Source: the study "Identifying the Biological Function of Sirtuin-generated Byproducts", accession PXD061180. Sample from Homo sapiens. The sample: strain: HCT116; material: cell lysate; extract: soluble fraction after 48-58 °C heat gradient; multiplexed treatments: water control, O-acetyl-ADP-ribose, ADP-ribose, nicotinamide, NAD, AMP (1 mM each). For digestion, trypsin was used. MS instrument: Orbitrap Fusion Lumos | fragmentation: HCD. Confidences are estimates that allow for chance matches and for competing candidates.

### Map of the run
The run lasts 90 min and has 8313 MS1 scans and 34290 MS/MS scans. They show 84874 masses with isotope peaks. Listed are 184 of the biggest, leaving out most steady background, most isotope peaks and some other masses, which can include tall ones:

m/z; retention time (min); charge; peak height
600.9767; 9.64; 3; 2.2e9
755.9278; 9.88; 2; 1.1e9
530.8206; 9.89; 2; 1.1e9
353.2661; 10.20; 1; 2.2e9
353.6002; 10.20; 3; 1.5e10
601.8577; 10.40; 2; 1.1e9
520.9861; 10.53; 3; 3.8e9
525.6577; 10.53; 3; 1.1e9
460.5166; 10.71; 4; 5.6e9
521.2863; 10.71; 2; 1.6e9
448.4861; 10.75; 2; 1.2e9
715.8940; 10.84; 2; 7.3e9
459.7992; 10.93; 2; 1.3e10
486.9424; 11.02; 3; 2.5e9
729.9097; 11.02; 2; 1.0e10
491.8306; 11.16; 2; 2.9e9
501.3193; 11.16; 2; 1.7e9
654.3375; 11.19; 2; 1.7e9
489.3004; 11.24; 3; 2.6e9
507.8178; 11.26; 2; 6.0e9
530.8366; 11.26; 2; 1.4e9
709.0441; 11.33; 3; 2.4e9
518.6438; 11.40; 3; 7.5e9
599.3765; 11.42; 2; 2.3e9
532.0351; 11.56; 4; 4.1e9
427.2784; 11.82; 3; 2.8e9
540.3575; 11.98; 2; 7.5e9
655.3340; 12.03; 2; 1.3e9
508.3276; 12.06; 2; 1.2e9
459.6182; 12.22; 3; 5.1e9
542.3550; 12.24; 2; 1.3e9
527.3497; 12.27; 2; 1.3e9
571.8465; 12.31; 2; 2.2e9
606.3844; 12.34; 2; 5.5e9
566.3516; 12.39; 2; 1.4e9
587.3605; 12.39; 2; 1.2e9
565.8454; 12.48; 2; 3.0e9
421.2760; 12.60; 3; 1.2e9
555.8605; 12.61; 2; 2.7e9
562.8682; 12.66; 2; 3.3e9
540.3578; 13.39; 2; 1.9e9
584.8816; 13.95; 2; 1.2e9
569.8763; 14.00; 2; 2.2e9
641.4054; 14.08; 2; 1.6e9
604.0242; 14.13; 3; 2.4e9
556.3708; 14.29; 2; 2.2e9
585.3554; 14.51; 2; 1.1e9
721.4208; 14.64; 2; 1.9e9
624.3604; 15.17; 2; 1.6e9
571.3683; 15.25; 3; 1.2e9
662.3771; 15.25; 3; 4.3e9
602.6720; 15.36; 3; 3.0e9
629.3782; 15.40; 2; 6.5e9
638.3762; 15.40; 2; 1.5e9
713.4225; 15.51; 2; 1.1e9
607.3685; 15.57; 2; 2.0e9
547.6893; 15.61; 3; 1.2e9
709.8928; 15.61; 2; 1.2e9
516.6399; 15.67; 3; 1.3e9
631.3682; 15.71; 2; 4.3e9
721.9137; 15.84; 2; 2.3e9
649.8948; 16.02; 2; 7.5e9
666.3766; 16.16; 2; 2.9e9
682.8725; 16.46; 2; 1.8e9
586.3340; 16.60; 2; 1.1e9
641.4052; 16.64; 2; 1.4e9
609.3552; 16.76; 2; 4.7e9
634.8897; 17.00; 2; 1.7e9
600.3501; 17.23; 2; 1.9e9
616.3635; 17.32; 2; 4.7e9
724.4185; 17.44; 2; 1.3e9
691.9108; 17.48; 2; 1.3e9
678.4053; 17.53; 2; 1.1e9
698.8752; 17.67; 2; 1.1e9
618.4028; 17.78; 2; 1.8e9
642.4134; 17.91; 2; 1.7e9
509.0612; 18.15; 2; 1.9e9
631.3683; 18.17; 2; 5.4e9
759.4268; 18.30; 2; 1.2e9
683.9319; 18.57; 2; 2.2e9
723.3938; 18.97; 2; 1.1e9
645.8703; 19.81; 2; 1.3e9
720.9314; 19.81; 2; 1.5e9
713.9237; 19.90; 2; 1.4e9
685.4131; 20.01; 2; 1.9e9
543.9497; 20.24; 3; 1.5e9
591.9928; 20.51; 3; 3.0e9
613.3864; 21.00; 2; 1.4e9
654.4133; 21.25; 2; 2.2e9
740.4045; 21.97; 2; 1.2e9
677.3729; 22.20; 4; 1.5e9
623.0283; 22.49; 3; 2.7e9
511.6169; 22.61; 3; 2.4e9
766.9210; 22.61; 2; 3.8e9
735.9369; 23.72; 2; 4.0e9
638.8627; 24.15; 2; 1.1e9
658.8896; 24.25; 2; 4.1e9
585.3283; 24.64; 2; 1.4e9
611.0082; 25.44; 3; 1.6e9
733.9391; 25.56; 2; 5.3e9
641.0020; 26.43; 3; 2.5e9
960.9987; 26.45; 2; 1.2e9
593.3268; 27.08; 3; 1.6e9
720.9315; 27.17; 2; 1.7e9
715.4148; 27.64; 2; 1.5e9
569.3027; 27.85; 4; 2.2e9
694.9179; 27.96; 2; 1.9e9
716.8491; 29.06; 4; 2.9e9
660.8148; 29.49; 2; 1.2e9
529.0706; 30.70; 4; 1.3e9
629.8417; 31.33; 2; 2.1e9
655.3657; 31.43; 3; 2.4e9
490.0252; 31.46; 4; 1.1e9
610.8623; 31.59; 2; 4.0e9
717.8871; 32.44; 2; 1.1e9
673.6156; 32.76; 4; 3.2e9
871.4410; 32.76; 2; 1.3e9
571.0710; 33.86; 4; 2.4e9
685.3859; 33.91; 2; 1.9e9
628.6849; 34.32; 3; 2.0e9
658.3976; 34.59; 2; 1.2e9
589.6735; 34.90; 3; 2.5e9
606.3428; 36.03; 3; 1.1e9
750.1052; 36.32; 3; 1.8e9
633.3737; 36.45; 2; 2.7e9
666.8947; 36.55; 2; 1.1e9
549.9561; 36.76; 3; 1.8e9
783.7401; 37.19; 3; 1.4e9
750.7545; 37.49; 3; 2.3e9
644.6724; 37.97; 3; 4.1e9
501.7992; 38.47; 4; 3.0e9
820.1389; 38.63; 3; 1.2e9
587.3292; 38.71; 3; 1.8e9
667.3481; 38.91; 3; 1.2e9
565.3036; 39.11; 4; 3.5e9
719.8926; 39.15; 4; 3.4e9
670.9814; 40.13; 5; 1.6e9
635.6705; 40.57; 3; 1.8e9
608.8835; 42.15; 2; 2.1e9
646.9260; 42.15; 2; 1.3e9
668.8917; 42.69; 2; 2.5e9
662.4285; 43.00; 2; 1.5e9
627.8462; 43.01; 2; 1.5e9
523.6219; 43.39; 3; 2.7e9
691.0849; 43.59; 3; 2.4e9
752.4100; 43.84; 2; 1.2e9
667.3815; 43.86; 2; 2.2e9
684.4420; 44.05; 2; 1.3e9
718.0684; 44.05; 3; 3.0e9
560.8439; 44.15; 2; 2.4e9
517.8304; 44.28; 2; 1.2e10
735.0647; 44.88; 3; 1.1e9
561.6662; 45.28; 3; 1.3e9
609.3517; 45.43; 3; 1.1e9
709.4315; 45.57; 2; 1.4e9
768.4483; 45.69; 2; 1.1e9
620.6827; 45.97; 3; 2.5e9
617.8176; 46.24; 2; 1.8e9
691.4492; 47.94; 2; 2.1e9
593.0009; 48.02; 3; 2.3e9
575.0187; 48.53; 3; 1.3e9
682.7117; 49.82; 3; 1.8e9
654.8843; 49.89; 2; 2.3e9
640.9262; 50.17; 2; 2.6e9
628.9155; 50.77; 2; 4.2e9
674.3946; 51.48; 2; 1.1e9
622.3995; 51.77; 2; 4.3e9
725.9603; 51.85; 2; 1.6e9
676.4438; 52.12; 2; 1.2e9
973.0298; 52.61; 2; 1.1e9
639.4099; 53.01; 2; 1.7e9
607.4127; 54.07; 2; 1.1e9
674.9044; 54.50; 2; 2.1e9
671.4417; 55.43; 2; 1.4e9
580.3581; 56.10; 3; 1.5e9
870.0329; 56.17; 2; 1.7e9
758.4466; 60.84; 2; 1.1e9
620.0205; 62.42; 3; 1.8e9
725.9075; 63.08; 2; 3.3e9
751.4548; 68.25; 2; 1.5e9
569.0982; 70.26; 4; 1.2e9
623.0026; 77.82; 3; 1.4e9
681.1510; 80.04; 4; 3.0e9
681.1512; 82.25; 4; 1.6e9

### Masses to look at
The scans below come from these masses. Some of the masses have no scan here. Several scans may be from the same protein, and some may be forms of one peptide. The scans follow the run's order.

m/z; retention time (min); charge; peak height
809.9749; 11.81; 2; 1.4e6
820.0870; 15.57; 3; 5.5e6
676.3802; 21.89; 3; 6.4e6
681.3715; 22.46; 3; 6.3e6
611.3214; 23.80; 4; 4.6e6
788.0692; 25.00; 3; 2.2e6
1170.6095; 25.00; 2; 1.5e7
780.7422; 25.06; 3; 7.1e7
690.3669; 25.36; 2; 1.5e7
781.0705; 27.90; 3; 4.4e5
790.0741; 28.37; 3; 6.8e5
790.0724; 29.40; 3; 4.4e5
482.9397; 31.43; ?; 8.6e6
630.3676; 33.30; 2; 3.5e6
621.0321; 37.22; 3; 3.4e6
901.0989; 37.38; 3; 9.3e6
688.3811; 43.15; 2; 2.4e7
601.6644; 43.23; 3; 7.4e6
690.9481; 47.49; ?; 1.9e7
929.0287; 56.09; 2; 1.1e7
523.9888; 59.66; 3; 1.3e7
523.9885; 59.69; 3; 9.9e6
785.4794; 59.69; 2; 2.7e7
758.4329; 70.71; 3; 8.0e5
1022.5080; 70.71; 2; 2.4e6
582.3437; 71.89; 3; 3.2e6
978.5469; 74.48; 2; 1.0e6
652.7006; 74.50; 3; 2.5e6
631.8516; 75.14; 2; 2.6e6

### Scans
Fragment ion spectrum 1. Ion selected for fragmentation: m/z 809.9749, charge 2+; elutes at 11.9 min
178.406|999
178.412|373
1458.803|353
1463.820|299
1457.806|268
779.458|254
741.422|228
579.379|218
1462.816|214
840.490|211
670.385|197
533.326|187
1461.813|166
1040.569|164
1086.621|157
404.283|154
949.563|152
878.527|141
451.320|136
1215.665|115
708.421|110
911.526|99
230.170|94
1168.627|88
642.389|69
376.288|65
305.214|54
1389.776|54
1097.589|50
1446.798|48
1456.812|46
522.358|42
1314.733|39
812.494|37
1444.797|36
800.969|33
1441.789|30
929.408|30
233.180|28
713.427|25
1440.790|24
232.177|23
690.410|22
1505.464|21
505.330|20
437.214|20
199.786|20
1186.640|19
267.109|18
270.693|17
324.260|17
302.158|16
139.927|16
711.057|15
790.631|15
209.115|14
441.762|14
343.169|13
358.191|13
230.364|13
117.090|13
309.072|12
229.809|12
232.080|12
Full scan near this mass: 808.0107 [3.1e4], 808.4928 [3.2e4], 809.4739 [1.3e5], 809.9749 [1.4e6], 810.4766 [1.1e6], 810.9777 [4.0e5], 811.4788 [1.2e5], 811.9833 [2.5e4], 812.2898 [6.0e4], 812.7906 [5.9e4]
Match: (+304.21)-VEHAVAEGAK(+304.21)
Estimated probability: 99%
Peak identities: y1+ +K(+304.21) at 451.320, y2+ +A at 522.358, y3+ +G at 579.379, y4+ +E at 708.421, y5+ +A at 779.458, y6+ +V at 878.527, y7+ +A at 949.563, y8+ +H at 1086.621, y9+ +E at 1215.665, b1+ +(+304.21)-V at 404.283, b2+ +E at 533.326, b3+ +H at 670.385, b4+ +A at 741.422, b5+ +V at 840.490, b6+ +A at 911.526, b7+ +E at 1040.569, b8+ +G at 1097.589, b9+ +A at 1168.627, y4-H2O+ at 690.410, a1+ at 376.288, a2+ at 505.330, a3+ at 642.389, a4+ at 713.427, a5+ at 812.494, p-H2O++ at 800.969, internal EH at 267.109, internal EHAV at 437.214, tag ion at 305.214

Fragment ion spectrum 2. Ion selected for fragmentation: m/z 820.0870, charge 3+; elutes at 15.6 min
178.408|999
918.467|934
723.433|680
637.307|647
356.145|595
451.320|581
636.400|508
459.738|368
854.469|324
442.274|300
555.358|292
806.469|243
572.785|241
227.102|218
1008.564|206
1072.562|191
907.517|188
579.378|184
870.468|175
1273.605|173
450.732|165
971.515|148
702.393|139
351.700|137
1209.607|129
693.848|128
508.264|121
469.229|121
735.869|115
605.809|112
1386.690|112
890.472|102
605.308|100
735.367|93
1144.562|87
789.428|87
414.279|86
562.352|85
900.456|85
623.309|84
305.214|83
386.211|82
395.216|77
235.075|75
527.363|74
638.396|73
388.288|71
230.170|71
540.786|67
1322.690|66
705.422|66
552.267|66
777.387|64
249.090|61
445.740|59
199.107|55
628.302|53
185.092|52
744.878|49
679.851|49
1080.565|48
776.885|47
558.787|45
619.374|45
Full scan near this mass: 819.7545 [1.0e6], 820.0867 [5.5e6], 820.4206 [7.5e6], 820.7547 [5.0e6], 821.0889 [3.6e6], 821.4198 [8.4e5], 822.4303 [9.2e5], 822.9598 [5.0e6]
Match: (+304.21)-HIM(+15.99)SEPEEITTM(+15.99)SGQK(+304.21)
Estimated probability: 99%
Peak identities: y1+ +K(+304.21) at 451.320, y2+ +Q at 579.378, y3+ +G at 636.400, y4+ +S at 723.433, y5+ +M(+15.99) at 870.468, y6+ +T at 971.515, y7+ +T at 1072.562, b1+ +(+304.21)-H at 442.274, b2+ +I at 555.358, b3+ +M(+15.99) at 702.393, b3++ at 351.700, b4+ +S at 789.428, b4++ at 395.216, b5+ +E at 918.467, b5++ at 459.738, b6++ +P at 508.264, b7+ +E at 1144.562, b7++ at 572.785, b8+ +E at 1273.605, b8++ at 637.307, b9+ +I at 1386.690, b9++ at 693.848, y2-NH3+ at 562.352, y3-NH3+ at 619.374, y4-H2O+ at 705.422, y5-CH4SO+ at 806.469, y6-CH4SO+ at 907.517, y7-CH4SO+ at 1008.564, b3-CH4SO+ at 638.396, b4-H2O++ at 386.211, b5-CH4SO+ at 854.469, b5-H2O+ at 900.456, b5-H2O++ at 450.732, b7-CH4SO+ at 1080.565, b8-CH4SO+ at 1209.607, b8-H2O++ at 628.302, b9-CH4SO+ at 1322.690, b10-H2O++ at 735.367, a1+ at 414.279, a2+ at 527.363, a5+ at 890.472, internal EP-CO at 199.107, internal EP at 227.102, internal M(+15.99)S at 235.075, internal TM(+15.99) at 249.090, internal EPE at 356.145, internal PEEI at 469.229, tag ion at 305.214, b10-H2O++ isotope at 735.869

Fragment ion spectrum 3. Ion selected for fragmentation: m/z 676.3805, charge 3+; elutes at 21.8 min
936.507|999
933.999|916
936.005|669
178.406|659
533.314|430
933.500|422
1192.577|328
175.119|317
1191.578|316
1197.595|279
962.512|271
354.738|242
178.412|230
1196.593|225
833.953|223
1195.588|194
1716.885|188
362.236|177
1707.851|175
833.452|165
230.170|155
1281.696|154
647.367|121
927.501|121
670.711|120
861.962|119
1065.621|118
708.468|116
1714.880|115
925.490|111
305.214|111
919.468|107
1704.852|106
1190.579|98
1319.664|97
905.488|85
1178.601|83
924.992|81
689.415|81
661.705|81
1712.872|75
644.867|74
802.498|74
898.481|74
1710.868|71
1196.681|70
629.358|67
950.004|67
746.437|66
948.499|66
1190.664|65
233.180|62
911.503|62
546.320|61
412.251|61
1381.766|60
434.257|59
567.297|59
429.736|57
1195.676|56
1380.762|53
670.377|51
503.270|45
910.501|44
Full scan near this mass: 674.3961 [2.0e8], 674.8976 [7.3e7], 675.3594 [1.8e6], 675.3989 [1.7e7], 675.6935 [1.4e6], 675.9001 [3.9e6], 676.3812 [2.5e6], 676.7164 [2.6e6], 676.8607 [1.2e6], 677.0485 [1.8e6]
Match: (+304.21)-GPSTVTDLEDTK(+304.21)R
Estimated probability: 99%
Peak identities: y1+ +R at 175.119, y3+ +TK(+304.21) at 708.468, y3++ at 354.738, y4++ +D at 412.251, y6+ +LE at 1065.621, y6++ at 533.314, y8+ +TD at 1281.696, y9+ +V at 1380.762, y12++ +PST at 833.452, b1+ +(+304.21)-G at 362.236, b3+ +PS at 546.320, b4+ +T at 647.367, b5+ +V at 746.437, b7+ +TD at 962.512, b10+ +LED at 1319.664, b4-H2O+ at 629.358, p-H2O+++ at 670.377, p-NH3+++ at 670.711, tag ion at 305.214, y12++ isotope at 833.953, y9+ isotope at 1381.766
Likely co-fragmented peptide: (+304.21)-EALALC(+57.02)TDR/2 at m/z 676.86, with b4+ at 689.415, b5+ at 802.498, y8+ at 919.468, b8+ at 1178.601

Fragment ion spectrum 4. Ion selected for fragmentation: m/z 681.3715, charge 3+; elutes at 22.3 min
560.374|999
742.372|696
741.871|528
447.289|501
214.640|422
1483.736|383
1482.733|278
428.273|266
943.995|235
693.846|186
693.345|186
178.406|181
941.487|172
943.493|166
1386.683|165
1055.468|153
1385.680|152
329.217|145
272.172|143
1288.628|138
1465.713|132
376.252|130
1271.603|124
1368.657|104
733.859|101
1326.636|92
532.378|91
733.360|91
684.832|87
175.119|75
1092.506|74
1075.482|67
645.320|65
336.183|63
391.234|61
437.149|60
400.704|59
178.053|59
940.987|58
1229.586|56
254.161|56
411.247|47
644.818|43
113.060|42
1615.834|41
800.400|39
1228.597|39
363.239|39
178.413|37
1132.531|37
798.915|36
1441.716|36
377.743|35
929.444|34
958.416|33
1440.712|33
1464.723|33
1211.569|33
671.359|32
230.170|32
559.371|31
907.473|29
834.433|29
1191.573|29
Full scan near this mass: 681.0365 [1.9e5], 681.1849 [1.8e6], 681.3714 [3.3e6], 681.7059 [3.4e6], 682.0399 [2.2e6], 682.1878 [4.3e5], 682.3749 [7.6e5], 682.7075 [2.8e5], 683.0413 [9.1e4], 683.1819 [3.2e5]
Match: (+304.21)-AAIPPPVYEEQDRPR
Estimated probability: 99%
Peak identities: y1+ +R at 175.119, y2+ +P at 272.172, y3+ +R at 428.273, y3++ at 214.640, y5+ +QD at 671.359, y5++ at 336.183, y6+ +E at 800.400, y6++ at 400.704, y7+ +E at 929.444, y8+ +Y at 1092.506, y9+ +V at 1191.573, y10+ +P at 1288.628, y10++ at 644.818, y11+ +P at 1385.680, y11++ at 693.345, y12+ +P at 1482.733, y12++ at 741.871, b1+ +(+304.21)-A at 376.252, b2+ +A at 447.289, b3+ +I at 560.374, y2-H2O+ at 254.161, y3-NH3+ at 411.247, y8-NH3+ at 1075.482, y10-NH3+ at 1271.603, y11-NH3+ at 1368.657, y11-NH3++ at 684.832, y12-H2O+ at 1464.723, y12-NH3+ at 1465.713, y12-NH3++ at 733.360, a3+ at 532.378, internal PPPV at 391.234, y10++ isotope at 645.320, y11++ isotope at 693.846, y12-NH3++ isotope at 733.859, y12++ isotope at 742.372, y11+ isotope at 1386.683, y12+ isotope at 1483.736

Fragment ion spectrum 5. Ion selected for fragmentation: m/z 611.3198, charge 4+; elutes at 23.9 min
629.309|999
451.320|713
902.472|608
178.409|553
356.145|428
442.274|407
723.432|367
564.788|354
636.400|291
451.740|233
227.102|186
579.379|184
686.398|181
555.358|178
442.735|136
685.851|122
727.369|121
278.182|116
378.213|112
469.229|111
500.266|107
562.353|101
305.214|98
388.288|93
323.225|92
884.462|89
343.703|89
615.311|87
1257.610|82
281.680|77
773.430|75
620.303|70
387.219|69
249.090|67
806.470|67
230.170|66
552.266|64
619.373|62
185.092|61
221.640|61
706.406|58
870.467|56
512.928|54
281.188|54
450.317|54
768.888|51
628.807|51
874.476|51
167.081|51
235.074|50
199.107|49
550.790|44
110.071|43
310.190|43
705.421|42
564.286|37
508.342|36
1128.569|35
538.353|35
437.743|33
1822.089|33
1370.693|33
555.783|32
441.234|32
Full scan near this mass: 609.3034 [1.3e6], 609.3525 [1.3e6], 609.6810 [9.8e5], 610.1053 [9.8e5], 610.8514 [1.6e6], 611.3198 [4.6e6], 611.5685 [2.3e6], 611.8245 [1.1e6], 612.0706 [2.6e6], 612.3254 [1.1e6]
Compared with scan 2, this peptide measures about 15.99 Da lighter. Shared peaks include that scan's b1+, b2+, y1+, y2+, y3+, y4+ and y5+. Moved by the same mass, divided by the ion's charge: scan 2's b3+ to 686.398, b3++ to 343.703, b4+ to 773.430, b4++ to 387.219, b5+ to 902.472.
Match: (+304.21)-HIMSEPEEITTM(+15.99)SGQK(+304.21)
Estimated probability: 99%
Peak identities: y1+ +K(+304.21) at 451.320, y2+ +Q at 579.379, y3+ +G at 636.400, y4+ +S at 723.432, y5+ +M(+15.99) at 870.467, b1+ +(+304.21)-H at 442.274, b1++ at 221.640, b2+ +I at 555.358, b2++ at 278.182, b3+ +M at 686.398, b3++ at 343.703, b4+ +S at 773.430, b4++ at 387.219, b5+ +E at 902.472, b5++ at 451.740, b6++ +P at 500.266, b7+ +E at 1128.569, b7++ at 564.788, b8+ +E at 1257.610, b8++ at 629.309, b9+ +I at 1370.693, b9++ at 685.851, y2-NH3+ at 562.353, y2-NH3++ at 281.680, y3-NH3+ at 619.373, y3-NH3++ at 310.190, y4-H2O+ at 705.421, y4-NH3+ at 706.406, y5-CH4SO+ at 806.470, b4-H2O++ at 378.213, b5-H2O+ at 884.462, b5-H2O++ at 442.735, b7-H2O++ at 555.783, b8-H2O++ at 620.303, b10-H2O++ at 727.369, a5+ at 874.476, internal EP-CO at 199.107, internal EP at 227.102, internal M(+15.99)S at 235.074, internal TM(+15.99) at 249.090, internal EPE at 356.145, internal PEEI at 469.229, imm. H at 110.071, tag ion at 305.214

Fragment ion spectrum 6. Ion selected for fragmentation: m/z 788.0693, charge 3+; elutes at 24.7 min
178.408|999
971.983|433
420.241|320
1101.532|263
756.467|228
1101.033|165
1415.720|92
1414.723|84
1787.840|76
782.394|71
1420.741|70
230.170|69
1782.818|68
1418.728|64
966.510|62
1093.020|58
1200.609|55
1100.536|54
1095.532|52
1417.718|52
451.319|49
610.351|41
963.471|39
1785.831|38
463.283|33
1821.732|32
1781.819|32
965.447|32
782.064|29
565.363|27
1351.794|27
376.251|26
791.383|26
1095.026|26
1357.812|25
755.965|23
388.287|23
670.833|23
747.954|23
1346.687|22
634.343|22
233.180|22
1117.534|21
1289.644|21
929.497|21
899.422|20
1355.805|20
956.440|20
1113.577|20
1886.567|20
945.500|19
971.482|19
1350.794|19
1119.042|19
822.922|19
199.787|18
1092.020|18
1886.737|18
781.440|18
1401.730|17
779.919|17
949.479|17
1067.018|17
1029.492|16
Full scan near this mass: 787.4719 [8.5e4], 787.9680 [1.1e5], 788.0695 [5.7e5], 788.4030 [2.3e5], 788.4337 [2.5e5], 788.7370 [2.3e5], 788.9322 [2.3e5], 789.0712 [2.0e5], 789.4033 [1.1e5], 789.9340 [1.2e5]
Match: no reliable match

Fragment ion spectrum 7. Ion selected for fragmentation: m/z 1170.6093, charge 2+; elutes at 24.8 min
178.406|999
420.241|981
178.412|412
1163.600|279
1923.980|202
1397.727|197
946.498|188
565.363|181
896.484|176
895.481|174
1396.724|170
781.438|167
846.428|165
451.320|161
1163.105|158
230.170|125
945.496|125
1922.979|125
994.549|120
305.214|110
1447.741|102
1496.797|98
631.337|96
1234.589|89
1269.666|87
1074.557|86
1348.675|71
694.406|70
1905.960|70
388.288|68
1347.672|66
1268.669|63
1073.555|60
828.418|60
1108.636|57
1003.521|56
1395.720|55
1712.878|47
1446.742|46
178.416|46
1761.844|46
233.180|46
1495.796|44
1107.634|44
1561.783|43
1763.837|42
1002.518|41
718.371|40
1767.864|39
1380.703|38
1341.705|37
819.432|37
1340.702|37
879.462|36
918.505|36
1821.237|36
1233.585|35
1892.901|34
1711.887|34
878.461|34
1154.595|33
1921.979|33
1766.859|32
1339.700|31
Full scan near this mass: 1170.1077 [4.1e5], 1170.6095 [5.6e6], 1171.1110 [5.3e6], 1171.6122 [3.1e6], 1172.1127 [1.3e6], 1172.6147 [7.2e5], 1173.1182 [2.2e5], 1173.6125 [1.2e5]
Match: (+304.21)-DPNSQVGAC(+57.02)IVNSENK(+304.21)
Estimated probability: 99%
Peak identities: y1+ +K(+304.21) at 451.320, y2+ +N at 565.363, y3+ +E at 694.406, y4+ +S at 781.438, y5+ +N at 895.481, y6+ +V at 994.549, y7+ +I at 1107.634, y10+ +GAC(+57.02) at 1395.720, b1+ +(+304.21)-D at 420.241, b3+ +PN at 631.337, b4+ +S at 718.371, b5+ +Q at 846.428, b6+ +V at 945.496, b7+ +G at 1002.518, b8+ +A at 1073.555, b9+ +C(+57.02) at 1233.585, y5-NH3+ at 878.461, b5-H2O+ at 828.418, tag ion at 305.214, y5-NH3+ isotope at 879.462, y5+ isotope at 896.484, y7+ isotope at 1108.636

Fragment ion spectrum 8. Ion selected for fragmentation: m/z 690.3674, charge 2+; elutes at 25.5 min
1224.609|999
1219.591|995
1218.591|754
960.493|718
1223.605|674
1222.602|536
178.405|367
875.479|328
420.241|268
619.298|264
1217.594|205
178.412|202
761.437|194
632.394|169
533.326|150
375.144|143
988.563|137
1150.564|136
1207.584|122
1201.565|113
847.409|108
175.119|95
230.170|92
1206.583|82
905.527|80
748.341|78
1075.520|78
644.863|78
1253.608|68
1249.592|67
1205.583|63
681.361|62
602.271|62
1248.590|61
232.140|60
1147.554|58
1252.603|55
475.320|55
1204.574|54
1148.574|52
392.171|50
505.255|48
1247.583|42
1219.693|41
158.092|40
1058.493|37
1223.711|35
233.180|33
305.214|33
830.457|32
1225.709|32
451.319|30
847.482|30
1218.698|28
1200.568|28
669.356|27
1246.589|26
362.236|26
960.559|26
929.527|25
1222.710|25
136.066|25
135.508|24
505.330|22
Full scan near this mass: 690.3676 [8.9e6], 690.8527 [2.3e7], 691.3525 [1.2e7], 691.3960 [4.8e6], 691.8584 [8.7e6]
Match: (+304.21)-DIVENIC(+57.02)GR
Estimated probability: 99%
Peak identities: y1+ +R at 175.119, y2+ +G at 232.140, y3+ +C(+57.02) at 392.171, y4+ +I at 505.255, y5+ +N at 619.298, y6+ +E at 748.341, y7+ +V at 847.409, y8+ +I at 960.493, b1+ +(+304.21)-D at 420.241, b2+ +I at 533.326, b3+ +V at 632.394, b4+ +E at 761.437, b5+ +N at 875.479, b6+ +I at 988.563, y1-NH3+ at 158.092, y3-NH3+ at 375.144, y5-NH3+ at 602.271, a2+ at 505.330, a5+ at 847.482, p-H2O++ at 681.361, tag ion at 305.214

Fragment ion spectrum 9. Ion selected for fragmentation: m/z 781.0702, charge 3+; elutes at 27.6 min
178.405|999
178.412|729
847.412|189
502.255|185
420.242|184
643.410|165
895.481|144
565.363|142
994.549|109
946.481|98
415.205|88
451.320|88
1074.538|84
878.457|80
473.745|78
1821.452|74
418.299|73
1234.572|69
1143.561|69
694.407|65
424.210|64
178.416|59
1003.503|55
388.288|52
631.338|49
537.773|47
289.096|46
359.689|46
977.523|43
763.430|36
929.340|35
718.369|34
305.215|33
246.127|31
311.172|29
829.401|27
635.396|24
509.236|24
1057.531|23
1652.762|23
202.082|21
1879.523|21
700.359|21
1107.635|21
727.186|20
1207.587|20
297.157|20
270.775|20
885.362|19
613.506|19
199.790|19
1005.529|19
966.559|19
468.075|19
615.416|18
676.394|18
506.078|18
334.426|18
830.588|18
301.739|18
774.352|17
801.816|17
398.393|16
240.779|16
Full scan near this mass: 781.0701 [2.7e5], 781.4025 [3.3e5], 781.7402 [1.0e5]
Against scan 7, the neutral mass is about 0.98 Da heavier. Shared peaks include that scan's b3+, b4+, y1+, y2+, y3+, y5+, y6+ and y7+. Moved by the same mass: scan 7's b5+ to 847.412, b6+ to 946.481, b7+ to 1003.503, b8+ to 1074.538, b9+ to 1234.572.
Match: (+304.21)-DPNSQ(+0.98)VGAC(+57.02)IVNSENK(+304.21)
Estimated probability: 99%
Peak identities: y1+ +K(+304.21) at 451.320, y2+ +N at 565.363, y3+ +E at 694.407, y5+ +NS at 895.481, y6+ +V at 994.549, y7+ +I at 1107.635, b1+ +(+304.21)-D at 420.242, b3+ +PN at 631.338, b4+ +S at 718.369, b5+ +Q(+0.98) at 847.412, b6+ +V at 946.481, b7+ +G at 1003.503, b8+ +A at 1074.538, b9+ +C(+57.02) at 1234.572, y3-H2O+ at 676.394, y4-H2O+ at 763.430, y5-NH3+ at 878.457, y6-NH3+ at 977.523, b4-H2O+ at 700.359, b5-H2O+ at 829.401, internal GAC(+57.02) at 289.096, tag ion at 305.215

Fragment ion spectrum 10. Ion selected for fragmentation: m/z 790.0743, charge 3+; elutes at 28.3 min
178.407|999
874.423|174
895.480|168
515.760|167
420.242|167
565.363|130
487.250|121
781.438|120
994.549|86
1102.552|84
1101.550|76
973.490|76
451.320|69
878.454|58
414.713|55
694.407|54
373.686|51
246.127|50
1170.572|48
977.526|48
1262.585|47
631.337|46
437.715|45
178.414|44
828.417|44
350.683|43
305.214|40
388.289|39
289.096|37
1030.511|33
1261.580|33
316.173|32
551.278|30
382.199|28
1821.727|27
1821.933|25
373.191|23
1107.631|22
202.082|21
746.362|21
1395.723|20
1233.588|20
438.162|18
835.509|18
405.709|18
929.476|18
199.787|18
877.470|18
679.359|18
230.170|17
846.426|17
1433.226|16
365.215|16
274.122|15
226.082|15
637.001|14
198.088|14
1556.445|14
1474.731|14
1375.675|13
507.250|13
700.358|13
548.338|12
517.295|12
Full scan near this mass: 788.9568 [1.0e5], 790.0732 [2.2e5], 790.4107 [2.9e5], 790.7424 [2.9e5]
Compared with scan 7, this peptide measures about 28.00 Da heavier. Shared peaks include that scan's y1+, y2+, y3+, y4+, y5+, y6+, y7+ and y10+. Shifted by that mass: that scan's b4+ to 746.362, b5+ to 874.423, b6+ to 973.490, b7+ to 1030.511, b8+ to 1101.550.
Match: (+304.21)-DPNS(+27.99)QVGAC(+57.02)IVNSENK(+304.21)
Estimated probability: 90%
Peak identities: y1+ +K(+304.21) at 451.320, y2+ +N at 565.363, y3+ +E at 694.407, y4+ +S at 781.438, y5+ +N at 895.480, y6+ +V at 994.549, y7+ +I at 1107.631, y10+ +GAC(+57.02) at 1395.723, b1+ +(+304.21)-D at 420.242, b2+ +P at 517.295, b3+ +N at 631.337, b4+ +S(+27.99) at 746.362, b5+ +Q at 874.423, b6+ +V at 973.490, b7+ +G at 1030.511, b8+ +A at 1101.550, b9+ +C(+57.02) at 1261.580, y2-NH3+ at 548.338, y5-H2O+ at 877.470, y5-NH3+ at 878.454, y6-NH3+ at 977.526, a5+ at 846.426, a9+ at 1233.588, internal GAC(+57.02) at 289.096, internal C(+57.02)IV at 373.191, tag ion at 305.214, b8+ isotope at 1102.552, b9+ isotope at 1262.585

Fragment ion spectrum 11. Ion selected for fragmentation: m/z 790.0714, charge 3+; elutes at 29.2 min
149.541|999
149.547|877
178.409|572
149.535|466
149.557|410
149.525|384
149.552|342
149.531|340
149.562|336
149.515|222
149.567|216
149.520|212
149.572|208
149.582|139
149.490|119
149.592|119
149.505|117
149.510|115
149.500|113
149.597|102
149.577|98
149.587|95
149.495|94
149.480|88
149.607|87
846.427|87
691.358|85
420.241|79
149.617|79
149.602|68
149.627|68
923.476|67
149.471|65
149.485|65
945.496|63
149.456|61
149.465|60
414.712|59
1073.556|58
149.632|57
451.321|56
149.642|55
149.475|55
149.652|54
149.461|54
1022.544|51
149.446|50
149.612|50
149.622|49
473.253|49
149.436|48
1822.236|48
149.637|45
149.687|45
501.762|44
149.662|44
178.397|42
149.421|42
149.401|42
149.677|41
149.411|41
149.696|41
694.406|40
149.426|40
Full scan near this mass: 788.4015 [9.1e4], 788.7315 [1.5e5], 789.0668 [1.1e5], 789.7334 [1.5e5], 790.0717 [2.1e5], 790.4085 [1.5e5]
Match: (+304.21)-DPNSQVGAC(+57.02)IVNS(+27.99)ENK(+304.21)
Estimated probability: 40%
Other candidates: something unlisted - 60%
Peak identities: y1+ +K(+304.21) at 451.321, y3+ +EN at 694.406, y5+ +NS(+27.99) at 923.476, y6+ +V at 1022.544, b1+ +(+304.21)-D at 420.241, b5+ at 846.427, b6+ +V at 945.496, b8+ +GA at 1073.556

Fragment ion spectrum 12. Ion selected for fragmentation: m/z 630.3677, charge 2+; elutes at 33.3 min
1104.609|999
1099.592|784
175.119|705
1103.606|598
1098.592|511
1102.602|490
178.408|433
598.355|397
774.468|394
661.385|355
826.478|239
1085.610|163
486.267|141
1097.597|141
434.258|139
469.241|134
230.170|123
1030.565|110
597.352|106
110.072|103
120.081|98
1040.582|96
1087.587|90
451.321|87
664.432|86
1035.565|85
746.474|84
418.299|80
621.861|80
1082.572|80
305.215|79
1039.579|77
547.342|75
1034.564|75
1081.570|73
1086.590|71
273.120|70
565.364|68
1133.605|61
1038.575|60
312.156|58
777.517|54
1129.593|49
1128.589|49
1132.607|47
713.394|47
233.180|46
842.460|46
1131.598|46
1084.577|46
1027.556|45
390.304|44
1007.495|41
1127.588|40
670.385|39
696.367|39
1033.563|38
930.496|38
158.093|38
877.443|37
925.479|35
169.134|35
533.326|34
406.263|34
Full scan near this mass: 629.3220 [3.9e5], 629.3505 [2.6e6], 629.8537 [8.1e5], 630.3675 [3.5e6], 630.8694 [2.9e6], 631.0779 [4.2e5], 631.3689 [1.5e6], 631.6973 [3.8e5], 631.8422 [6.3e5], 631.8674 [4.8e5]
Match: (+304.21)-ELNLPVDR
Estimated probability: 95%
Peak identities: y1+ +R at 175.119, y4+ +PVD at 486.267, y6+ +NL at 713.394, y7+ +L at 826.478, b1+ +(+304.21)-E at 434.258, b2+ +L at 547.342, b3+ +N at 661.385, b4+ +L at 774.468, b7+ +PVD at 1085.610, y1-NH3+ at 158.093, y2-NH3+ at 273.120, y4-NH3+ at 469.241, y6-NH3+ at 696.367, a1+ at 406.263, a4+ at 746.474, internal PVD at 312.156, tag ion at 305.215

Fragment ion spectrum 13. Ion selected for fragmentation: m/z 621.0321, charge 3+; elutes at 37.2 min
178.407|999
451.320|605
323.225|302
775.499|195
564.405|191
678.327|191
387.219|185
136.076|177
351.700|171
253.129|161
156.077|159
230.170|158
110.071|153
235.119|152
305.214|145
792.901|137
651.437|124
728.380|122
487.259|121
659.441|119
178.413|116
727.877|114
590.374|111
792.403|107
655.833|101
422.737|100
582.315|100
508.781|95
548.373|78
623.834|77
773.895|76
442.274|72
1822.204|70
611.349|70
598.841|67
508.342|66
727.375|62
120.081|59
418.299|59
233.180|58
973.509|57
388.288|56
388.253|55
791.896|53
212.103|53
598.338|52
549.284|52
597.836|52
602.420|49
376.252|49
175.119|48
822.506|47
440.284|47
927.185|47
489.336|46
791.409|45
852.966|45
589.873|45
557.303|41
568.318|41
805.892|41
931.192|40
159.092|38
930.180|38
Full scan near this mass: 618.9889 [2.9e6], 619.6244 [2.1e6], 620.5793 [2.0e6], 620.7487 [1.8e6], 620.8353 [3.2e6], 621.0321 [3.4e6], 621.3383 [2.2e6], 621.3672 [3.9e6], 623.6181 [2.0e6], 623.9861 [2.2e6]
Match: (+304.21)-HLM(+15.99)AAEIPNIK(+304.21)
Estimated probability: 99%
Peak identities: y1+ +K(+304.21) at 451.320, y2+ +I at 564.405, y4+ +PN at 775.499, y4++ at 388.253, b1+ +(+304.21)-H at 442.274, b3++ +LM(+15.99) at 351.700, b4++ +A at 387.219, b5++ +A at 422.737, b6+ +E at 973.509, b6++ at 487.259, imm. H at 110.071, tag ion at 305.214

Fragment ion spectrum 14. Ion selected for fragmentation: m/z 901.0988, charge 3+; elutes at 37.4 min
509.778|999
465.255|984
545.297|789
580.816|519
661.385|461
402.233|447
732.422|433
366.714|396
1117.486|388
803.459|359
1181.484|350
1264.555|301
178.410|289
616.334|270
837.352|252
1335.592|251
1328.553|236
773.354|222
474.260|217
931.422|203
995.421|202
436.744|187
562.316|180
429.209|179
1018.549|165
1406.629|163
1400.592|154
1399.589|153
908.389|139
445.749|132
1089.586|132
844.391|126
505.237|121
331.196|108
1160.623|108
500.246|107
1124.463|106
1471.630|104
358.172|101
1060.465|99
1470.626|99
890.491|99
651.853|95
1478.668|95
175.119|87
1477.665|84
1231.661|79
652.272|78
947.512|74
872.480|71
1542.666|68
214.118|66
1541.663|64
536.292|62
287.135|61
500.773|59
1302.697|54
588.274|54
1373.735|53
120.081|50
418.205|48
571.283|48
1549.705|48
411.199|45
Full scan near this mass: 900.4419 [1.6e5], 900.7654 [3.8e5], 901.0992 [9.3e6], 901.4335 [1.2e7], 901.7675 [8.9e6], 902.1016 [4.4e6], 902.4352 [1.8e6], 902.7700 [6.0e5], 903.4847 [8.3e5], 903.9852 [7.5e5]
Match: (+304.21)-GEAVAASGAAAAAAFGESAGQM(+15.99)SNER
Estimated probability: 99%
Peak identities: y1+ +R at 175.119, y3+ +NE at 418.205, y4+ +S at 505.237, y5+ +M(+15.99) at 652.272, y7+ +GQ at 837.352, y8+ +A at 908.389, y9+ +S at 995.421, y10+ +E at 1124.463, y11+ +G at 1181.484, y12+ +F at 1328.553, y13+ +A at 1399.589, y14+ +A at 1470.626, y15+ +A at 1541.663, b3+ +(+304.21)-GEA at 562.316, b4+ +V at 661.385, b5+ +A at 732.422, b6+ +A at 803.459, b7+ +S at 890.491, b8+ +G at 947.512, b9+ +A at 1018.549, b10+ +A at 1089.586, b11+ +A at 1160.623, b12+ +A at 1231.661, b13+ +A at 1302.697, b14+ +A at 1373.735, y2-NH3+ at 287.135, y5-CH4SO+ at 588.274, y7-CH4SO+ at 773.354, y8-CH4SO+ at 844.391, y9-CH4SO+ at 931.422, y10-CH4SO+ at 1060.465, y11-CH4SO+ at 1117.486, y12-CH4SO+ at 1264.555, y13-CH4SO+ at 1335.592, y14-CH4SO+ at 1406.629, y15-CH4SO+ at 1477.665, b7-H2O+ at 872.480, internal AAA at 214.118, imm. F at 120.081, y13+ isotope at 1400.592, y14+ isotope at 1471.630, y15-CH4SO+ isotope at 1478.668, y15+ isotope at 1542.666

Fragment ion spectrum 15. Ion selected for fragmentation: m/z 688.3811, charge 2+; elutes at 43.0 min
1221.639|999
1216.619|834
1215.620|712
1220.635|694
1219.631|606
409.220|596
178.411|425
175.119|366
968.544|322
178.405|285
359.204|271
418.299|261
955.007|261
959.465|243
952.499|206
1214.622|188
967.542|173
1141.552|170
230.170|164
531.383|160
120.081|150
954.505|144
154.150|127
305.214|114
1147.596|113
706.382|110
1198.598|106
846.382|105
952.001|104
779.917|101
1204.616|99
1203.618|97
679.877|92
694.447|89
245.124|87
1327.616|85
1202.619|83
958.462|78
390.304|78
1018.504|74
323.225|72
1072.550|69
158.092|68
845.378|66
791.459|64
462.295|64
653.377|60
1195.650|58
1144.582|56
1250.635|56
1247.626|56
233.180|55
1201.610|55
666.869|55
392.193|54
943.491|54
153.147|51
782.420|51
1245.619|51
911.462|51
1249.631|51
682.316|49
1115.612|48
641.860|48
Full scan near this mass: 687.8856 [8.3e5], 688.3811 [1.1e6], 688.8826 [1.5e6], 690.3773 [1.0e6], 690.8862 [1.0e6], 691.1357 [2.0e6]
Match: (+304.21)-LLYTGDFSR
Estimated probability: 99%
Peak identities: y1+ +R at 175.119, y3+ +FS at 409.220, y6+ +TGD at 682.316, y7+ +Y at 845.378, y8+ +L at 958.462, b1+ +(+304.21)-L at 418.299, b2+ +L at 531.383, b3+ +Y at 694.447, b6+ +TGD at 967.542, y1-NH3+ at 158.092, y2-NH3+ at 245.124, y3-NH3+ at 392.193, a1+ at 390.304, imm. F at 120.081, tag ion at 305.214

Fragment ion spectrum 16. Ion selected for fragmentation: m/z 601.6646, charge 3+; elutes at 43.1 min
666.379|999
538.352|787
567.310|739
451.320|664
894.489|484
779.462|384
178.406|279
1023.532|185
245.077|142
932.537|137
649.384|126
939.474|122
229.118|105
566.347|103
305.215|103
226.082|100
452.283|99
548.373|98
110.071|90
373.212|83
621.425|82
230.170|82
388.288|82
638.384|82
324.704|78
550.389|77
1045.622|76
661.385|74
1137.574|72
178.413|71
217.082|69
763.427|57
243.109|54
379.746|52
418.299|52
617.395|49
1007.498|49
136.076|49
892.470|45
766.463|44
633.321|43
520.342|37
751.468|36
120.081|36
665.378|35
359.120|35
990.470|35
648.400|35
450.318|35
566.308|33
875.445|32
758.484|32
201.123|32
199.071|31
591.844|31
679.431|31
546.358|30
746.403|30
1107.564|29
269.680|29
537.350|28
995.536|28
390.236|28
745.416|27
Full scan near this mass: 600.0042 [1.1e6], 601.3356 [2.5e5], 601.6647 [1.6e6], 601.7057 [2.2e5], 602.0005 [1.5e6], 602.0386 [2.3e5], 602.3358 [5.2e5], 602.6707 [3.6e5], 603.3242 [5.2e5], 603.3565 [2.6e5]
Match: (+304.21)-FDVLDENQSK(+304.21)
Estimated probability: 99%
Peak identities: y1+ +K(+304.21) at 451.320, y2+ +S at 538.352, y2++ at 269.680, b1+ +(+304.21)-F at 452.283, b2+ +D at 567.310, b3+ +V at 666.379, b4+ +L at 779.462, b5+ +D at 894.489, b6+ +E at 1023.532, b7+ +N at 1137.574, y2-H2O+ at 520.342, y3-H2O+ at 648.400, y3-NH3+ at 649.384, y3-H2O++ at 324.704, y4-NH3+ at 763.427, y5-NH3+ at 892.470, y6-NH3+ at 1007.498, a3+ at 638.384, a4+ at 751.468, a6+ at 995.536, internal LD-CO at 201.123, internal DE-CO at 217.082, internal LD at 229.118, internal NQ at 243.109, internal DE at 245.077, internal DEN at 359.120, imm. F at 120.081, tag ion at 305.215
Likely co-fragmented peptide: (+304.21)-IQDYDVSLDK(+304.21)/3 at m/z 602.00, with b2+ at 546.358, y2+ at 566.347, b3+ at 661.385, y3+ at 679.431, y4+ at 766.463, b5+ at 939.474

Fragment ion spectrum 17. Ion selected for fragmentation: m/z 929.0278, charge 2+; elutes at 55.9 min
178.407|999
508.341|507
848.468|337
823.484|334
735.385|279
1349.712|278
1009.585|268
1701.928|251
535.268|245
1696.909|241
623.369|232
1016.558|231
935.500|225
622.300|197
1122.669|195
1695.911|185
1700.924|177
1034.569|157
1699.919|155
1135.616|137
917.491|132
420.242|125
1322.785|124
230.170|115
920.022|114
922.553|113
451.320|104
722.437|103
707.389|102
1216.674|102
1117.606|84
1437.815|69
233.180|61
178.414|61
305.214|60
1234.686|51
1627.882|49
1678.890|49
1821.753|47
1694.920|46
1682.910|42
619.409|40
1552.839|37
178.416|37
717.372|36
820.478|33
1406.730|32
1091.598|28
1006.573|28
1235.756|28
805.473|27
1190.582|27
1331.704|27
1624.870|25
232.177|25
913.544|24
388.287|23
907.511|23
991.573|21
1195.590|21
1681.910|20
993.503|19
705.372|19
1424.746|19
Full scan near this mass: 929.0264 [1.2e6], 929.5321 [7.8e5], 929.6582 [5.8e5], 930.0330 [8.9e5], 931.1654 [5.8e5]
Match: (+304.21)-DDSILSVTVDGK(+304.21)
Estimated probability: 99%
Peak identities: y1+ +K(+304.21) at 451.320, y2+ +G at 508.341, y3+ +D at 623.369, y4+ +V at 722.437, y5+ +T at 823.484, y6+ +V at 922.553, y7+ +S at 1009.585, y8+ +L at 1122.669, y9+ +I at 1235.756, y10+ +S at 1322.785, y11+ +D at 1437.815, b1+ +(+304.21)-D at 420.242, b2+ +D at 535.268, b3+ +S at 622.300, b4+ +I at 735.385, b5+ +L at 848.468, b6+ +S at 935.500, b7+ +V at 1034.569, b8+ +T at 1135.616, b9+ +V at 1234.686, b10+ +D at 1349.712, b11+ +G at 1406.730, y5-H2O+ at 805.473, y7-H2O+ at 991.573, b4-H2O+ at 717.372, b6-H2O+ at 917.491, b7-H2O+ at 1016.558, b8-H2O+ at 1117.606, b9-H2O+ at 1216.674, b10-H2O+ at 1331.704, a4+ at 707.389, a5+ at 820.478, a6+ at 907.511, a7+ at 1006.573, p-H2O++ at 920.022, tag ion at 305.214

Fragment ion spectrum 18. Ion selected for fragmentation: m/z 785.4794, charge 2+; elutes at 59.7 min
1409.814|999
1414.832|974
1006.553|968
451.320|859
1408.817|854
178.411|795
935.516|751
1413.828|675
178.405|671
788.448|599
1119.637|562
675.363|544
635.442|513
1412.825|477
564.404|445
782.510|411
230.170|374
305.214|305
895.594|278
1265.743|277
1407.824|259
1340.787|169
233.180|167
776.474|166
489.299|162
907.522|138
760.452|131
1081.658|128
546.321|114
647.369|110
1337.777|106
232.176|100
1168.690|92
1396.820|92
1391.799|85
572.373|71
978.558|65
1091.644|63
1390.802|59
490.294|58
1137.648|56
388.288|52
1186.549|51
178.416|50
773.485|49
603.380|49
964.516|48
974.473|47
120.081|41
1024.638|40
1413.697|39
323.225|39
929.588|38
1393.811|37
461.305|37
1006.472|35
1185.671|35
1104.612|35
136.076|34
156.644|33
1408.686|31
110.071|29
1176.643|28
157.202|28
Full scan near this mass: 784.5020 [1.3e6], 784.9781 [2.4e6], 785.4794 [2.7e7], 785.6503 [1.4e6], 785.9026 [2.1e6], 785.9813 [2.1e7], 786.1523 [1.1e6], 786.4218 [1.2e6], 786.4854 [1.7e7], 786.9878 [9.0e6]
Match: (+304.21)-PSGELFAIK(+304.21)
Estimated probability: 99%
Peak identities: y1+ +K(+304.21) at 451.320, y2+ +I at 564.404, y3+ +A at 635.442, y4+ +F at 782.510, y5+ +L at 895.594, y6+ +E at 1024.638, y7+ +G at 1081.658, y8+ +S at 1168.690, b2+ +(+304.21)-PS at 489.299, b3+ +G at 546.321, b4+ +E at 675.363, b5+ +L at 788.448, b6+ +F at 935.516, b7+ +A at 1006.553, b8+ +I at 1119.637, a2+ at 461.305, a4+ at 647.369, a5+ at 760.452, a6+ at 907.522, a7+ at 978.558, a8+ at 1091.644, p-H2O++ at 776.474, imm. F at 120.081, tag ion at 305.214

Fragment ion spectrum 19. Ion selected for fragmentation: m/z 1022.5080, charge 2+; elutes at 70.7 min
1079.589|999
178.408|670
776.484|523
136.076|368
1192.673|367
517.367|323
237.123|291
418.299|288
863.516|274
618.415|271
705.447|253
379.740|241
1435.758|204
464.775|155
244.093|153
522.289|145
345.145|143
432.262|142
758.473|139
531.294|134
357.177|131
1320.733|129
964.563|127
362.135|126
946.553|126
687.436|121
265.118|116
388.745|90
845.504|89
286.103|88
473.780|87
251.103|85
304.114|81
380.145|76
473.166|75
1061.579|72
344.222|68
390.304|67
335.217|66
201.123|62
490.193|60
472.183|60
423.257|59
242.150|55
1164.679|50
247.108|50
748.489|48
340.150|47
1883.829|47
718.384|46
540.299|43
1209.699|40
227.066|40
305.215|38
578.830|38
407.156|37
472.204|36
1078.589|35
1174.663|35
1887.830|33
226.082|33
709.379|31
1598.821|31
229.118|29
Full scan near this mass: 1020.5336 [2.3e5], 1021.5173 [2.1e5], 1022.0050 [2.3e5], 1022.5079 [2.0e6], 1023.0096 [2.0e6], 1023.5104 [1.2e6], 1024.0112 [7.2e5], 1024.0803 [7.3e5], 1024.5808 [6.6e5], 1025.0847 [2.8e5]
Match: (+304.21)-IVTSASTDLQDYTYY
Estimated probability: 99%
Peak identities: y2+ +YY at 345.145, b1+ +(+304.21)-I at 418.299, b2+ +V at 517.367, b3+ +T at 618.415, b4+ +S at 705.447, b5+ +A at 776.484, b6+ +S at 863.516, b7+ +T at 964.563, b8+ +D at 1079.589, b9+ +L at 1192.673, b10+ +Q at 1320.733, b11+ +D at 1435.758, b12+ +Y at 1598.821, b4-H2O+ at 687.436, b5-H2O+ at 758.473, b6-H2O+ at 845.504, b7-H2O+ at 946.553, b8-H2O+ at 1061.579, b9-H2O+ at 1174.663, a1+ at 390.304, a5+ at 748.489, a9+ at 1164.679, internal VT at 201.123, internal DL at 229.118, internal YT-CO at 237.123, internal LQ at 242.150, internal QD at 244.093, internal YT-H2O at 247.108, internal YT at 265.118, internal STD-H2O at 286.103, internal STD at 304.114, internal DLQ at 357.177, internal DYT-H2O at 362.135, internal DYT at 380.145, internal QDY at 407.156, internal DLQD at 472.204, imm. Y at 136.076, tag ion at 305.215

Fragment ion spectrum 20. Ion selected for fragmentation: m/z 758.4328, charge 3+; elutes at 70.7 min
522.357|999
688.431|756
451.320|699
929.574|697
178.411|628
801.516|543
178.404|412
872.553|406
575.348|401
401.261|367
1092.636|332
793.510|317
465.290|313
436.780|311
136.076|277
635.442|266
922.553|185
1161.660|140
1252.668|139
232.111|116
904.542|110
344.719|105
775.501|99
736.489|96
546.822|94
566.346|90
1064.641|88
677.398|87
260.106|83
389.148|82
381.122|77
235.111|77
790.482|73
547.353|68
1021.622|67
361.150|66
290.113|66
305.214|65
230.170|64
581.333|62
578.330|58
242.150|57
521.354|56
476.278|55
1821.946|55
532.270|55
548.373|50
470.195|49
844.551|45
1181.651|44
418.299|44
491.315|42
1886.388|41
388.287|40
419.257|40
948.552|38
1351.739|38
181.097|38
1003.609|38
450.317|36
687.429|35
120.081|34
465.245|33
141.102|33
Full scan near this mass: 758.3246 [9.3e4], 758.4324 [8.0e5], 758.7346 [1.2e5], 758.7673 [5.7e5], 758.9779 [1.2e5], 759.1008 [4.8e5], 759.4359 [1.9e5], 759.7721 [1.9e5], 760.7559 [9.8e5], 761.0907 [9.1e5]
Match: (+304.21)-NGVIIAGYC(+57.02)VEGTLAK(+304.21)
Estimated probability: 99%
Peak identities: y1+ +K(+304.21) at 451.320, y2+ +A at 522.357, y3+ +L at 635.442, y4+ +T at 736.489, y5+ +G at 793.510, y6+ +E at 922.553, y7+ +V at 1021.622, y8+ +C(+57.02) at 1181.651, b1+ +(+304.21)-N at 419.257, b2+ +G at 476.278, b3+ +V at 575.348, b4+ +I at 688.431, b5+ +I at 801.516, b6+ +A at 872.553, b7+ +G at 929.574, b8+ +Y at 1092.636, b9+ +C(+57.02) at 1252.668, b10+ +V at 1351.739, y5-H2O+ at 775.501, y6-H2O+ at 904.542, y7-H2O+ at 1003.609, a3+ at 547.353, a8+ at 1064.641, internal C(+57.02)V-CO at 232.111, internal IAG at 242.150, internal C(+57.02)V at 260.106, internal GYC(+57.02) at 381.122, internal C(+57.02)VE at 389.148, imm. Y at 136.076, tag ion at 305.214

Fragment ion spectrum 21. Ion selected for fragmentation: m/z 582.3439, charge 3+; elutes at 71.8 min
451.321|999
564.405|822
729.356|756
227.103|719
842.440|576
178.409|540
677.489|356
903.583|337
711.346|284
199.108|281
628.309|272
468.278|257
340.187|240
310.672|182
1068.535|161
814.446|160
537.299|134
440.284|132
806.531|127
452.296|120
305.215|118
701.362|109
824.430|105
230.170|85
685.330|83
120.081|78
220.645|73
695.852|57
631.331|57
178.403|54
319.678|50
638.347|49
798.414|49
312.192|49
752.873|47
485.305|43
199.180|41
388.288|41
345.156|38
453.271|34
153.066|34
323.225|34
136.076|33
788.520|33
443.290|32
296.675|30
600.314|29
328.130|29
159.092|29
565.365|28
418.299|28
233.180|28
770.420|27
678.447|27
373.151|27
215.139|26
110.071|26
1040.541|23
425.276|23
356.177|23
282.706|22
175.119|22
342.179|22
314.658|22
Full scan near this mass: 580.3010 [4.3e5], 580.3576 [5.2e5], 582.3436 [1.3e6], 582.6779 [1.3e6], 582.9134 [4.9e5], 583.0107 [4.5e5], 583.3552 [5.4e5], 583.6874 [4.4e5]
Match: (+304.21)-YC(+57.02)TLPEILK(+304.21)
Estimated probability: 99%
Peak identities: y1+ +K(+304.21) at 451.321, y2+ +L at 564.405, y2++ at 282.706, y3+ +I at 677.489, y4+ +E at 806.531, y5+ +P at 903.583, y5++ at 452.296, b1+ +(+304.21)-Y at 468.278, b2+ +C(+57.02) at 628.309, b3+ +T at 729.356, b4+ +L at 842.440, b6+ +PE at 1068.535, y4-H2O+ at 788.520, y5-H2O++ at 443.290, b3-H2O+ at 711.346, b4-H2O+ at 824.430, a1+ at 440.284, a2+ at 600.314, a3+ at 701.362, a4+ at 814.446, a6+ at 1040.541, internal PE-CO at 199.108, internal TL at 215.139, internal PE at 227.103, internal TLP at 312.192, internal LPE at 340.187, internal LPEI at 453.271, imm. Y at 136.076, tag ion at 305.215

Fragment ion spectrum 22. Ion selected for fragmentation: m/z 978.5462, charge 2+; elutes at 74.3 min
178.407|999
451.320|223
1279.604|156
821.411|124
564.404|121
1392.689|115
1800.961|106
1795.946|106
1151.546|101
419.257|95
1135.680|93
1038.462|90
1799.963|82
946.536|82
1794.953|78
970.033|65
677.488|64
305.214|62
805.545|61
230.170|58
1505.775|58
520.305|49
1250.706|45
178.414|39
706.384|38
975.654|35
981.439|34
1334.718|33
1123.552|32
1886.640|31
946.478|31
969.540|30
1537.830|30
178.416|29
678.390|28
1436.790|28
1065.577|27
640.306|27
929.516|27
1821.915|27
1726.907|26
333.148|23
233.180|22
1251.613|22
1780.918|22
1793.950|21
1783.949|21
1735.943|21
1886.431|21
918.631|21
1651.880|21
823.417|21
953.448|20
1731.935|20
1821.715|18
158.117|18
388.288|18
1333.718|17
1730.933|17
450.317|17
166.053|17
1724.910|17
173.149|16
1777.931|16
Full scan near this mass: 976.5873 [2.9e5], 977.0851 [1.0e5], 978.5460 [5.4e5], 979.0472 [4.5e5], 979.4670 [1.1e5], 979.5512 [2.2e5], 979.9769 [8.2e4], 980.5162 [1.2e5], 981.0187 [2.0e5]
Match: (+304.21)-NTWDC(+57.02)GLQILK(+304.21)
Estimated probability: 99%
Peak identities: y1+ +K(+304.21) at 451.320, y2+ +L at 564.404, y3+ +I at 677.488, y4+ +Q at 805.545, y5+ +L at 918.631, y6+ +G at 975.654, y7+ +C(+57.02) at 1135.680, y8+ +D at 1250.706, y9+ +W at 1436.790, y10+ +T at 1537.830, b1+ +(+304.21)-N at 419.257, b2+ +T at 520.305, b3+ +W at 706.384, b4+ +D at 821.411, b5+ +C(+57.02) at 981.439, b6+ +G at 1038.462, b7+ +L at 1151.546, b8+ +Q at 1279.604, b9+ +I at 1392.689, b10+ +L at 1505.775, a3+ at 678.390, a5+ at 953.448, a7+ at 1123.552, a8+ at 1251.613, p-H2O++ at 969.540, p-NH3++ at 970.033, tag ion at 305.214

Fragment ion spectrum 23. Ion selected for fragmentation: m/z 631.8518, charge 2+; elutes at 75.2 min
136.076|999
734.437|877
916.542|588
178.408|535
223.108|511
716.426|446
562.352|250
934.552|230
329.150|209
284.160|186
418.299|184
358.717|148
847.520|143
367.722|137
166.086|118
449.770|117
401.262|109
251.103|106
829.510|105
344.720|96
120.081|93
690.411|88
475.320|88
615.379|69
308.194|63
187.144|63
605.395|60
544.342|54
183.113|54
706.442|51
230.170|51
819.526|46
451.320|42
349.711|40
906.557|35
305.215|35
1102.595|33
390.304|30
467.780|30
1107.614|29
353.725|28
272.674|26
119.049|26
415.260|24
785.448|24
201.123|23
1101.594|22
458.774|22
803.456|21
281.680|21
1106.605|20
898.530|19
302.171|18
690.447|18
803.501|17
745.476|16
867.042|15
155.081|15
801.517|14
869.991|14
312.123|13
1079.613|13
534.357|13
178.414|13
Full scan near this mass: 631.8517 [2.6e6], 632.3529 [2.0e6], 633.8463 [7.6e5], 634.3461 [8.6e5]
Match: (+304.21)-LGSATISYF
Estimated probability: 99%
Peak identities: y1+ +F at 166.086, y2+ +Y at 329.150, b1+ +(+304.21)-L at 418.299, b2+ +G at 475.320, b3+ +S at 562.352, b5+ +AT at 734.437, b6+ +I at 847.520, b7+ +S at 934.552, b3-H2O+ at 544.342, b4-H2O+ at 615.379, b5-H2O+ at 716.426, b6-H2O+ at 829.510, b7-H2O+ at 916.542, b8-H2O+ at 1079.613, a1+ at 390.304, a3+ at 534.357, a5+ at 706.442, a6+ at 819.526, a7+ at 906.557, internal IS-H2O at 183.113, internal IS at 201.123, internal SY-CO at 223.108, internal SY at 251.103, internal TIS-H2O at 284.160, internal TIS at 302.171, imm. F at 120.081, imm. Y at 136.076, tag ion at 305.215

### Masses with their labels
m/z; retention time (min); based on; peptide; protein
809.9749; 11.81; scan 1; (+304.21)-VEHAVAEGAK(+304.21); PKN1
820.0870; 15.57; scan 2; (+304.21)-HIM(+15.99)SEPEEITTM(+15.99)SGQK(+304.21); CPSF3
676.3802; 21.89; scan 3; (+304.21)-GPSTVTDLEDTK(+304.21)R; AP2A2
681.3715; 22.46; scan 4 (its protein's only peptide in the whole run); (+304.21)-AAIPPPVYEEQDRPR; RBM17 (rests on one peptide)
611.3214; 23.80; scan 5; (+304.21)-HIMSEPEEITTM(+15.99)SGQK(+304.21); CPSF3
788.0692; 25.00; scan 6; unknown; -
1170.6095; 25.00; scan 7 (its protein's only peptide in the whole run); (+304.21)-DPNSQVGAC(+57.02)IVNSENK(+304.21); DCTD (rests on one peptide)
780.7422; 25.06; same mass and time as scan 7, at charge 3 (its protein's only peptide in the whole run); (+304.21)-DPNSQVGAC(+57.02)IVNSENK(+304.21); DCTD (rests on one peptide)
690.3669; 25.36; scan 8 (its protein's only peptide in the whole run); (+304.21)-DIVENIC(+57.02)GR; TMPO (rests on one peptide)
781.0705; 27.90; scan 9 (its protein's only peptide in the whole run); (+304.21)-DPNSQ(+0.98)VGAC(+57.02)IVNSENK(+304.21); DCTD (rests on one peptide)
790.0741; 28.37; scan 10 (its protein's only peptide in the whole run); (+304.21)-DPNS(+27.99)QVGAC(+57.02)IVNSENK(+304.21); DCTD (rests on one peptide)
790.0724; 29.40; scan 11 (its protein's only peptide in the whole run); (+304.21)-DPNSQVGAC(+57.02)IVNS(+27.99)ENK(+304.21) (only a guess); DCTD, if the peptide is right (rests on one peptide)
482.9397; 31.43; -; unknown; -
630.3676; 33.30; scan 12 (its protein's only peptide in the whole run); (+304.21)-ELNLPVDR; POLG (rests on one peptide)
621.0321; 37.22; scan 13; (+304.21)-HLM(+15.99)AAEIPNIK(+304.21); CPSF3
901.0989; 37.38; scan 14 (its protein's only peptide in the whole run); (+304.21)-GEAVAASGAAAAAAFGESAGQM(+15.99)SNER; FAM177A1 (rests on one peptide)
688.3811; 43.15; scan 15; (+304.21)-LLYTGDFSR; CPSF3
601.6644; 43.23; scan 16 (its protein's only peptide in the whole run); (+304.21)-FDVLDENQSK(+304.21); TRAF7 (rests on one peptide)
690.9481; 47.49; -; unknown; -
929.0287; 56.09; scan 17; (+304.21)-DDSILSVTVDGK(+304.21); CPSF3
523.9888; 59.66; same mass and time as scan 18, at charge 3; (+304.21)-PSGELFAIK(+304.21); PKN1
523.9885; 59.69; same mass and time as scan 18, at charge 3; (+304.21)-PSGELFAIK(+304.21); PKN1
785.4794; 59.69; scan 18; (+304.21)-PSGELFAIK(+304.21); PKN1
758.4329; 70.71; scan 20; (+304.21)-NGVIIAGYC(+57.02)VEGTLAK(+304.21); CPSF3
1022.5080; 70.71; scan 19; (+304.21)-IVTSASTDLQDYTYY; AP2A2
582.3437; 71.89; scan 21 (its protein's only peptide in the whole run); (+304.21)-YC(+57.02)TLPEILK(+304.21); PHYH (rests on one peptide)
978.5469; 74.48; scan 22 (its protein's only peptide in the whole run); (+304.21)-NTWDC(+57.02)GLQILK(+304.21); SLC25A1 (rests on one peptide)
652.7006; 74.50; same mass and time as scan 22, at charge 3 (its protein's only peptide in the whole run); (+304.21)-NTWDC(+57.02)GLQILK(+304.21); SLC25A1 (rests on one peptide)
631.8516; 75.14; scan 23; (+304.21)-LGSATISYF; ENDOD1

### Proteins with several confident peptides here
- Scans 1 and 18: 2 peptides of Serine/threonine-protein kinase N1 (PKN1, Q16512). These scans cover residues 224-233 and 636-644 of its 942 residues.
- Scans 2, 5, 13, 15, 17 and 20: 5 peptides of Cleavage and polyadenylation specificity factor subunit 3 (CPSF3, Q9UKF6). These scans cover residues 174-182, 187-197, 350-381 and 631-642 of its 684 residues.
- Scans 3 and 19: 2 peptides of AP-2 complex subunit alpha-2 (AP2A2, O94973). These scans cover residues 236-250 and 620-632 of its 939 residues.